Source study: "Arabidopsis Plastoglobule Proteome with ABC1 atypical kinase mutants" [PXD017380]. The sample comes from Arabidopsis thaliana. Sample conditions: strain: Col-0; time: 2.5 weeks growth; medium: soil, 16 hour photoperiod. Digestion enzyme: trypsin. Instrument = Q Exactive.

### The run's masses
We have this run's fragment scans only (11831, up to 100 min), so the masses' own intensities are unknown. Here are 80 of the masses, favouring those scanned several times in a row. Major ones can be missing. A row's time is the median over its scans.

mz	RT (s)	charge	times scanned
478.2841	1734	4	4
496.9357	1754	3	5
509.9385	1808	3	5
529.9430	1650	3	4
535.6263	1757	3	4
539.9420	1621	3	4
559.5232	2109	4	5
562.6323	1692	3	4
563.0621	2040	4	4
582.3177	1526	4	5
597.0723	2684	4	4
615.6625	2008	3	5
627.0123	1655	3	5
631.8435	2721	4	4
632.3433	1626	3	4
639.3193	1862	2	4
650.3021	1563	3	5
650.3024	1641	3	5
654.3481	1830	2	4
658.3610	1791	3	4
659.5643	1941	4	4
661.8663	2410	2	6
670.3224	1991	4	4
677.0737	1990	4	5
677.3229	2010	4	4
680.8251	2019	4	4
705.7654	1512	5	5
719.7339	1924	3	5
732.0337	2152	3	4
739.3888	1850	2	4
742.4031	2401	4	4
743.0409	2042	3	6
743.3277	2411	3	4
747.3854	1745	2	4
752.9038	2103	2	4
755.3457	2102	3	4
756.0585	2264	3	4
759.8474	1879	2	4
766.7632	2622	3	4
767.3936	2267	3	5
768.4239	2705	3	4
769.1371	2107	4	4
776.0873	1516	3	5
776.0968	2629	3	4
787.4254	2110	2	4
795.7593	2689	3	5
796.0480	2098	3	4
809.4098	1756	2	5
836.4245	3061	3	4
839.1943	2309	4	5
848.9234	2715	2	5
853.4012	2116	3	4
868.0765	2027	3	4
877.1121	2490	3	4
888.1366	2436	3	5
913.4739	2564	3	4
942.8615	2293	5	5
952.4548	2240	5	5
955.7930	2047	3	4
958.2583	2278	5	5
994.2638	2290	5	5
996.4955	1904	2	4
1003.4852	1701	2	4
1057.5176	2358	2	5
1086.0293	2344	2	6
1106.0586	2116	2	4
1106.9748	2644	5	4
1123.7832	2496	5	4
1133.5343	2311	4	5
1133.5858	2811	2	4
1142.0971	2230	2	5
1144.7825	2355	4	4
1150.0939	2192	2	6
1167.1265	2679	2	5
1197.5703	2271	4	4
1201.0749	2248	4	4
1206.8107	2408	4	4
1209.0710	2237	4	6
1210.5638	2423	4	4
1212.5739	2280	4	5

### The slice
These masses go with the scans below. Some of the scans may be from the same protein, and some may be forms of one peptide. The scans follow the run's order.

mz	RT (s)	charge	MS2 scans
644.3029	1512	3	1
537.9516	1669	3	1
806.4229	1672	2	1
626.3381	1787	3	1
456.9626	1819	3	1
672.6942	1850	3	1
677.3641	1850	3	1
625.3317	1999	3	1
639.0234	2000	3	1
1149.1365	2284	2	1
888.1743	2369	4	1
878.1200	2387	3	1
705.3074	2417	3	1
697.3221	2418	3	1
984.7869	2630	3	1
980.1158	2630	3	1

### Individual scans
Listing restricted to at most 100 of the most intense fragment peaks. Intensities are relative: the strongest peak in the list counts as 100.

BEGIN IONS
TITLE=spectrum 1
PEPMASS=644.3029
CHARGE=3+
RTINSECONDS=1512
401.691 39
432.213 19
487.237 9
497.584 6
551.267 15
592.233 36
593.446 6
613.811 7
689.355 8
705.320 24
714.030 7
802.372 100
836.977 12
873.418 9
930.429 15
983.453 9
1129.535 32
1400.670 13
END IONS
ID: GLAEHKDSYGAPLC(cam)PC(cam)R (prob. 0.90)
Fragment assignments:
| m/z | ion |
|---|---|
| 401.691 | y6²⁺ |
| 592.233 | y4 |
| 705.320 | y5 |
| 802.372 | y6 |
| 873.418 | y7 |
| 930.429 | y8 |
| 983.453 | b9-H2O |
| 1129.535 | b11 |

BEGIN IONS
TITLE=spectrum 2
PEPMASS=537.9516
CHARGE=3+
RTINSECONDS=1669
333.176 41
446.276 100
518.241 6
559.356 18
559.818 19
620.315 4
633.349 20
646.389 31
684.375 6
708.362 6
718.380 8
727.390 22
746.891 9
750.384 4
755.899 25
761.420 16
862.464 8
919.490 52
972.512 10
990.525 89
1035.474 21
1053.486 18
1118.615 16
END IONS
ID: TGSTFKAGTDSIISAR (prob. 0.99)
Fragment assignments:
| m/z | ion |
|---|---|
| 446.276 | y4 |
| 518.241 | b11-H2O²⁺ |
| 559.356 | y5 |
| 559.818 | y11²⁺ |
| 633.349 | y12²⁺ |
| 646.389 | y6 |
| 718.380 | y14-H2O²⁺ |
| 727.390 | y14²⁺ |
| 746.891 | y15-H2O²⁺ |
| 750.384 | b8 |
| 755.899 | y15²⁺ |
| 761.420 | y7 |
| 862.464 | y8 |
| 919.490 | y9 |
| 972.512 | y10-H2O |
| 990.525 | y10 |
| 1035.474 | b11-H2O |
| 1053.486 | b11 |
| 1118.615 | y11 |

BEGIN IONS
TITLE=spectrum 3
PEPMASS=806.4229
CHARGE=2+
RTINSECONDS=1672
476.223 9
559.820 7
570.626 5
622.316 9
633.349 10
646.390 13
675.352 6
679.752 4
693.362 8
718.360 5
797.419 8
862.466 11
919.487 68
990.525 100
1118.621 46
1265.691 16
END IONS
Same neutral mass as scan 2, at another charge and at about the same time. The peaks in common include that scan's y6, y8, y9, y10, y11 and y12²⁺.
ID: TGSTFKAGTDSIISAR (prob. 0.90)
Fragment assignments:
| m/z | ion |
|---|---|
| 622.316 | b6 |
| 633.349 | y12²⁺ |
| 646.390 | y6 |
| 675.352 | b7-H2O |
| 693.362 | b7 |
| 797.419 | prec-H2O²⁺ |
| 862.466 | y8 |
| 919.487 | y9 |
| 990.525 | y10 |
| 1118.621 | y11 |
| 1265.691 | y12 |

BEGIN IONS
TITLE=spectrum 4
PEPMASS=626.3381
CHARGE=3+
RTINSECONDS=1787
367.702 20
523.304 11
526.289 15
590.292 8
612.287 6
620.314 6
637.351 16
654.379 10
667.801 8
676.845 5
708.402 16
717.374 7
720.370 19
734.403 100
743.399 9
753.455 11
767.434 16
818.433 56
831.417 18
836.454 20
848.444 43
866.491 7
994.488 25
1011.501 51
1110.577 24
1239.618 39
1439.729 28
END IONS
ID: (ac)-AKPVSIEVYNPNGKYR (prob. 0.98)
Fragment assignments:
| m/z | ion |
|---|---|
| 367.702 | y6²⁺ |
| 523.304 | y4 |
| 526.289 | internal PVSIE |
| 620.314 | y10²⁺ |
| 637.351 | y5 |
| 676.845 | y11²⁺ |
| 717.374 | y6-NH3 |
| 720.370 | y12²⁺ |
| 734.403 | y6 |
| 767.434 | b7 |
| 818.433 | y14²⁺ |
| 831.417 | y7-NH3 |
| 848.444 | y7 |
| 866.491 | b8 |
| 994.488 | y8-NH3 |
| 1011.501 | y8 |
| 1110.577 | y9 |
| 1239.618 | y10 |
| 1439.729 | y12 |

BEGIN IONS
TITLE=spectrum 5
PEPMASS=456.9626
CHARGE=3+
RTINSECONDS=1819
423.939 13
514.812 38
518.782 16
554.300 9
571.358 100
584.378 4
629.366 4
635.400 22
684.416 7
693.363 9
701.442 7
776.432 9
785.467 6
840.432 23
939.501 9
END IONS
ID: VKIDLVTGIVRR (prob. 0.90)
Fragment assignments:
| m/z | ion |
|---|---|
| 423.939 | y11³⁺ |
| 514.812 | y9²⁺ |
| 571.358 | y10²⁺ |
| 635.400 | y11²⁺ |
| 684.416 | y6-NH3 |
| 701.442 | y6 |

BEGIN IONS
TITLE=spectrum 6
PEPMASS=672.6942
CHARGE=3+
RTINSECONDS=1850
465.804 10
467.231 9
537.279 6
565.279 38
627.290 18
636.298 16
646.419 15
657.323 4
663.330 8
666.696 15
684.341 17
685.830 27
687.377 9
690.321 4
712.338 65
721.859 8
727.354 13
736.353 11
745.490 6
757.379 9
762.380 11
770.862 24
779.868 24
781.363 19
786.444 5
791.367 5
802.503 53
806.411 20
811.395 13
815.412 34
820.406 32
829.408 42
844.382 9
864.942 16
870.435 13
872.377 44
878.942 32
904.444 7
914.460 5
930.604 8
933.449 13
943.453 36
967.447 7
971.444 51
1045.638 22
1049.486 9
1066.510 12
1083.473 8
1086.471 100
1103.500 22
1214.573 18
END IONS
ID: RSGTYFC(cam)VDKGVTSVVIK (prob. 0.99)
Fragment assignments:
| m/z | ion |
|---|---|
| 465.804 | y9²⁺ |
| 537.279 | a5 |
| 565.279 | b5 |
| 627.290 | b11-H2O²⁺ |
| 636.298 | b11²⁺ |
| 646.419 | y6 |
| 666.696 | prec-H2O³⁺ |
| 685.830 | b12²⁺ |
| 712.338 | b6 |
| 727.354 | b13-H2O²⁺ |
| 736.353 | b13²⁺ |
| 745.490 | y7 |
| 770.862 | b14-H2O²⁺ |
| 779.868 | b14²⁺ |
| 802.503 | y8 |
| 820.406 | b15-H2O²⁺ |
| 829.408 | b15²⁺ |
| 844.382 | a7 |
| 870.435 | b16-NH3²⁺ |
| 872.377 | b7 |
| 878.942 | b16²⁺ |
| 930.604 | y9 |
| 943.453 | a8 |
| 971.444 | b8 |
| 1045.638 | y10 |
| 1086.471 | b9 |
| 1214.573 | b10 |

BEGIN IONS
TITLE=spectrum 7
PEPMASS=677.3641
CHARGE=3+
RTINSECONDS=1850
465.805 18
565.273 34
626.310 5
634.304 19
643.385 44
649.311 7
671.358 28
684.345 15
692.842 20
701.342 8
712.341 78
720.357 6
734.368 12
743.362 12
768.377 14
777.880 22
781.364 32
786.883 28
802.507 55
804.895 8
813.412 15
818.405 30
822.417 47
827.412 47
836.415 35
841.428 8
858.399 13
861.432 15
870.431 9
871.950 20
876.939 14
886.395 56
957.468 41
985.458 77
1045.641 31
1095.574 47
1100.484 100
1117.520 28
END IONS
Relative to scan 6, this peptide measures about 14.01 Da heavier. Shared peaks include that scan's b5, b6, y8, y9²⁺ and y10. Shifted by that mass, divided by the ion's charge: scan 6's b7 to 886.395, b8 to 985.458, b9 to 1100.484, b12²⁺ to 692.842, b13²⁺ to 743.362.
ID: RSGTYFC(pam)VDKGVTSVVIK (prob. 0.90)
Fragment assignments:
| m/z | ion |
|---|---|
| 465.805 | y9²⁺ |
| 565.273 | b5 |
| 634.304 | b11-H2O²⁺ |
| 671.358 | prec-H2O³⁺ |
| 684.345 | a6 |
| 692.842 | b12²⁺ |
| 712.341 | b6 |
| 734.368 | b13-H2O²⁺ |
| 743.362 | b13²⁺ |
| 777.880 | b14-H2O²⁺ |
| 786.883 | b14²⁺ |
| 802.507 | y8 |
| 827.412 | b15-H2O²⁺ |
| 836.415 | b15²⁺ |
| 858.399 | a7 |
| 876.939 | b16-H2O²⁺ |
| 886.395 | b7 |
| 957.468 | a8 |
| 985.458 | b8 |
| 1045.641 | y10 |
| 1100.484 | b9 |

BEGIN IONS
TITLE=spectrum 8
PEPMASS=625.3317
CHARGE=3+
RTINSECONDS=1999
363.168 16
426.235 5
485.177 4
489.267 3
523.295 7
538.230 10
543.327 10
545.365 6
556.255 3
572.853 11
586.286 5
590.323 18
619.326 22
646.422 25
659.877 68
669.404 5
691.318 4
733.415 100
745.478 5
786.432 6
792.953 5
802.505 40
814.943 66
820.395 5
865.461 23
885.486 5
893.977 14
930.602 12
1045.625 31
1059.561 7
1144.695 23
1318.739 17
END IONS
Against scan 6, the neutral mass is about 142.09 Da lighter. Recurring here: that scan's y6, y7, y8, y9 and y10.
ID: SGTYFC(pam)VDKGVTSVVIK (prob. 0.90)
Fragment assignments:
| m/z | ion |
|---|---|
| 538.230 | b5-H2O |
| 545.365 | y5 |
| 556.255 | b10-H2O²⁺ |
| 572.853 | y11²⁺ |
| 619.326 | prec-H2O³⁺ |
| 646.422 | y6 |
| 659.877 | y12²⁺ |
| 733.415 | y13²⁺ |
| 745.478 | y7 |
| 802.505 | y8 |
| 814.943 | y14²⁺ |
| 865.461 | y15²⁺ |
| 893.977 | y16²⁺ |
| 930.602 | y9 |
| 1045.625 | y10 |
| 1144.695 | y11 |
| 1318.739 | y12 |

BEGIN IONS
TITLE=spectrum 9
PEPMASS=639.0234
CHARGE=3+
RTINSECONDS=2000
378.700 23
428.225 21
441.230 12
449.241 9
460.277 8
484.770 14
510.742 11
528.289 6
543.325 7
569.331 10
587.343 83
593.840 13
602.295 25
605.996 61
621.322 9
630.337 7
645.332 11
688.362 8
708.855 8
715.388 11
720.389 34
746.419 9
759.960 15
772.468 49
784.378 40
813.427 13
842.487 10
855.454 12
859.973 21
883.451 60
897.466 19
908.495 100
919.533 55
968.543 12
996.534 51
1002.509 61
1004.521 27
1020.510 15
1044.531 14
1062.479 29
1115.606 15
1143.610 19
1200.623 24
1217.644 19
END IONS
ID: VPGRFYYLFGKPIETK (prob. 0.99)
Fragment assignments:
| m/z | ion |
|---|---|
| 460.277 | y8²⁺ |
| 569.331 | y5-H2O |
| 587.343 | y5 |
| 621.322 | internal PGRFY |
| 720.389 | b6 |
| 772.468 | y7 |
| 784.378 | internal PGRFYY |
| 855.454 | a7 |
| 859.973 | y14²⁺ |
| 883.451 | b7 |
| 908.495 | y15²⁺ |
| 919.533 | y8 |
| 968.543 | a8 |
| 996.534 | b8 |
| 1115.606 | a9 |
| 1143.610 | b9 |
| 1200.623 | b10 |

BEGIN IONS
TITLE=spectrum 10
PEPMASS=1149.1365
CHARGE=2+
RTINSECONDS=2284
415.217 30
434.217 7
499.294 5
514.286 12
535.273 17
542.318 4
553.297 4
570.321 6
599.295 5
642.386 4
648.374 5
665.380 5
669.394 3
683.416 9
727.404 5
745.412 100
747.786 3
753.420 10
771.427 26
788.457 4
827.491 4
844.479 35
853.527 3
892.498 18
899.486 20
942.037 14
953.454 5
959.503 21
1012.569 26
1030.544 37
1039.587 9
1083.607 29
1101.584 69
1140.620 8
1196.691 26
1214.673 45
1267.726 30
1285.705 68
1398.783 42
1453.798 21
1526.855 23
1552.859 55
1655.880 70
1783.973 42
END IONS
ID: VSDIVKEQLALAADVPLTAESK (prob. 0.99)
Fragment assignments:
| m/z | ion |
|---|---|
| 415.217 | b4 |
| 514.286 | b5 |
| 535.273 | y5 |
| 642.386 | b6 |
| 727.404 | b14²⁺ |
| 745.412 | y7 |
| 753.420 | b7-H2O |
| 771.427 | b7 |
| 844.479 | y8 |
| 892.498 | y17²⁺ |
| 899.486 | b8 |
| 942.037 | y18²⁺ |
| 959.503 | y9 |
| 1012.569 | b9 |
| 1030.544 | y10 |
| 1083.607 | b10 |
| 1101.584 | y11 |
| 1140.620 | prec-NH3²⁺ |
| 1196.691 | b11 |
| 1214.673 | y12 |
| 1267.726 | b12 |
| 1285.705 | y13 |
| 1398.783 | y14 |
| 1453.798 | b14 |
| 1526.855 | y15 |
| 1552.859 | b15 |
| 1655.880 | y16 |
| 1783.973 | y17 |

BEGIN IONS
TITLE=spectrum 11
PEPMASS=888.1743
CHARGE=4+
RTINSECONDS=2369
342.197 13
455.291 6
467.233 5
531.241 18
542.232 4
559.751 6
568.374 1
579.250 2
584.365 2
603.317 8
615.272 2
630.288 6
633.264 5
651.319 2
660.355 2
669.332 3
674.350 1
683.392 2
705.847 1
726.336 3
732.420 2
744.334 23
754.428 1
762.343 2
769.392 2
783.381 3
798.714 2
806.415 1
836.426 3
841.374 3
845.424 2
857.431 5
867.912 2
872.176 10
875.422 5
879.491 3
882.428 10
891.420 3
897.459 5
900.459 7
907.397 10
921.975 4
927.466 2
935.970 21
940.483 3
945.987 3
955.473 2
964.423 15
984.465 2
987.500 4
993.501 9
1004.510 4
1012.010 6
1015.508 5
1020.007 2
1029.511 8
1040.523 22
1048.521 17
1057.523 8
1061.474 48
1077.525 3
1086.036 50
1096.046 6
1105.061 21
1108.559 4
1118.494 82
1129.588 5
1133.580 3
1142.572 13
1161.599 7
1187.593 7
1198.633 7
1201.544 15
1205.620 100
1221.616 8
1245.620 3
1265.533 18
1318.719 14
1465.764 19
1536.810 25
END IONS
ID: VYDKYGDYIGIRNLEAWGGLM(ox)GPGYNYYER picked at isotope +1 (prob. 0.99)
Fragment assignments:
| m/z | ion |
|---|---|
| 467.233 | y3 |
| 531.241 | y8²⁺ |
| 559.751 | y9²⁺ |
| 630.288 | y4 |
| 633.264 | y10²⁺ |
| 651.319 | b5-H2O |
| 669.332 | b5 |
| 726.336 | b6 |
| 744.334 | y5 |
| 841.374 | b7 |
| 900.459 | b15²⁺ |
| 907.397 | y6 |
| 927.466 | b16-NH3²⁺ |
| 935.970 | b16²⁺ |
| 964.423 | y7 |
| 1020.007 | b17-H2O²⁺ |
| 1048.521 | b18-H2O²⁺ |
| 1057.523 | b18²⁺ |
| 1061.474 | y8 |
| 1077.525 | b19-NH3²⁺ |
| 1086.036 | b19²⁺ |
| 1118.494 | y9 |
| 1133.580 | b20-H2O²⁺ |
| 1142.572 | b20²⁺ |
| 1265.533 | y10 |

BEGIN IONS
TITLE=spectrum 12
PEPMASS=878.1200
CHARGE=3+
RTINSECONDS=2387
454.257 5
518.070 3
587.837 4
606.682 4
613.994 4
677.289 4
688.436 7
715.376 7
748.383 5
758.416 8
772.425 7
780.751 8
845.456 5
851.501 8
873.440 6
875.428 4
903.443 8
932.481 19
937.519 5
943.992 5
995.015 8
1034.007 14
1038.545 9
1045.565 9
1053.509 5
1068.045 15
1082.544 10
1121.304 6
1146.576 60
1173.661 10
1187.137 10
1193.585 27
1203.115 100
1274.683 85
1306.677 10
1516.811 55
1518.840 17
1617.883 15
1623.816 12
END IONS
ID: RASSMEEVLREADLISLHPVLDK with an aluminium ion in place of three protons (+23.958 Da) (unlocalised) (prob. 0.40) / other (prob. 0.60)
Fragment assignments:
| m/z | ion |
|---|---|
| 845.456 | y7 |
| 932.481 | y8 |
| 1045.565 | y9 |
| 1068.045 | b19²⁺ |
| 1203.115 | y21²⁺ |

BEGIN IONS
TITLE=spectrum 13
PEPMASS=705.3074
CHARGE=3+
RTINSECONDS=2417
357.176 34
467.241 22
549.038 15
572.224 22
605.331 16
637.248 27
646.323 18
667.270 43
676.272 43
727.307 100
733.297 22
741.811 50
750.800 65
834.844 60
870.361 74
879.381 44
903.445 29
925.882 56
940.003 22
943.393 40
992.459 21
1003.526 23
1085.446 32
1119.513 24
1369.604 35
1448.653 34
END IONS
ID: no peptide assigned

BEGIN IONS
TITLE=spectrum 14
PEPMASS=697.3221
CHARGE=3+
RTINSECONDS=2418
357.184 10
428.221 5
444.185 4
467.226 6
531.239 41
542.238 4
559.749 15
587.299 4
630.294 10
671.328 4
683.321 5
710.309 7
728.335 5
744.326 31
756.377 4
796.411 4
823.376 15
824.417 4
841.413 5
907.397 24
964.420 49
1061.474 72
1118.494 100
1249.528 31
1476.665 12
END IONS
ID: NLEAWGGLMGPGYNYYER (prob. 0.99)
Fragment assignments:
| m/z | ion |
|---|---|
| 428.221 | b4 |
| 444.185 | internal EAWG |
| 467.226 | y3 |
| 531.239 | y8²⁺ |
| 559.749 | y9²⁺ |
| 630.294 | y4 |
| 671.328 | b6 |
| 710.309 | y12²⁺ |
| 728.335 | b7 |
| 744.326 | y5 |
| 841.413 | b8 |
| 907.397 | y6 |
| 964.420 | y7 |
| 1061.474 | y8 |
| 1118.494 | y9 |
| 1249.528 | y10 |
| 1476.665 | y13 |

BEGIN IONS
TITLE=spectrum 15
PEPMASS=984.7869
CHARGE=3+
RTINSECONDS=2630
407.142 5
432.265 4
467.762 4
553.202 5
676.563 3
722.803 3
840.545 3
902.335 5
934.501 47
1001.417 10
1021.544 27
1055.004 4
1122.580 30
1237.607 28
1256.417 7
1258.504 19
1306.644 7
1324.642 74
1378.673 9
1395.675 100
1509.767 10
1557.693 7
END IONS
ID: C(pam)SYQSFDVEQWLASDTSPYELSAVR (prob. 0.40) / other (prob. 0.60)
Fragment assignments:
| m/z | ion |
|---|---|
| 407.142 | b3-H2O |
| 432.265 | y4 |
| 553.202 | b4 |
| 902.335 | b7 |
| 934.501 | y8 |
| 1001.417 | b8 |
| 1021.544 | y9 |
| 1122.580 | y10 |
| 1237.607 | y11 |
| 1258.504 | b10 |
| 1306.644 | y12-H2O |
| 1324.642 | y12 |
| 1395.675 | y13 |
| 1557.693 | b12 |

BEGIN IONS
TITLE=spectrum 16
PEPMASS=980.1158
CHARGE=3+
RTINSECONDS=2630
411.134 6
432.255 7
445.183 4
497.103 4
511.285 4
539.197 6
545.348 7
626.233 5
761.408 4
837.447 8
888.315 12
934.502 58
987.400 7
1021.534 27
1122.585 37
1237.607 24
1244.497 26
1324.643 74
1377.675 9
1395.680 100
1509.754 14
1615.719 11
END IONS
ID: C(cam)SYQSFDVEQWLASDTSPYELSAVR (prob. 0.99)
Fragment assignments:
| m/z | ion |
|---|---|
| 411.134 | b3 |
| 432.255 | y4 |
| 539.197 | b4 |
| 545.348 | y5 |
| 626.233 | b5 |
| 837.447 | y7 |
| 888.315 | b7 |
| 934.502 | y8 |
| 987.400 | b8 |
| 1021.534 | y9 |
| 1122.585 | y10 |
| 1237.607 | y11 |
| 1244.497 | b10 |
| 1324.643 | y12 |
| 1377.675 | y13-H2O |
| 1395.680 | y13 |

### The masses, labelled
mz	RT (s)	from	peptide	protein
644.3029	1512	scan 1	GLAEHKDSYGAPLC(cam)PC(cam)R	FTRC
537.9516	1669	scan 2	TGSTFKAGTDSIISAR	PLAT2
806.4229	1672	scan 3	TGSTFKAGTDSIISAR	PLAT2
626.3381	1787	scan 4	(ac)-AKPVSIEVYNPNGKYR	HPR
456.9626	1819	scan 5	VKIDLVTGIVRR	CCD4
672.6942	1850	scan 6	RSGTYFC(cam)VDKGVTSVVIK	FTRC
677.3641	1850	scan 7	RSGTYFC(pam)VDKGVTSVVIK	FTRC
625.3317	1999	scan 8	SGTYFC(pam)VDKGVTSVVIK	FTRC
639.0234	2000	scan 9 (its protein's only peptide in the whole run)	VPGRFYYLFGKPIETK	PES1 (rests on one peptide)
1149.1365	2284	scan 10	VSDIVKEQLALAADVPLTAESK	ACP4
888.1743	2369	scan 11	VYDKYGDYIGIRNLEAWGGLM(ox)GPGYNYYER picked at isotope +1	PLAT2
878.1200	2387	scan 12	RASSMEEVLREADLISLHPVLDK + an aluminium ion in place of three protons (+23.958 Da) (site open) (only a guess)	HPR, if the peptide is right
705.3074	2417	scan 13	unlabelled	-
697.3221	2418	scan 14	NLEAWGGLMGPGYNYYER	PLAT2
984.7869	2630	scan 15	C(pam)SYQSFDVEQWLASDTSPYELSAVR (only a guess)	PLAT2, if the peptide is right
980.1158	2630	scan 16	C(cam)SYQSFDVEQWLASDTSPYELSAVR	PLAT2

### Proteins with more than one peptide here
- Scans 1, 6, 7 and 8: 3 peptides of Ferredoxin-thioredoxin reductase catalytic chain, chloroplastic (FTRC, Q9SJ89). These scans cover residues 54-88 of its 146 residues.
- Scans 2, 3, 11, 14 and 16: 4 peptides of PLAT domain-containing protein 2 (PLAT2, Q9SIE7). These scans cover residues 39-84 and 133-157 of its 183 residues. Scan 15 may belong here too.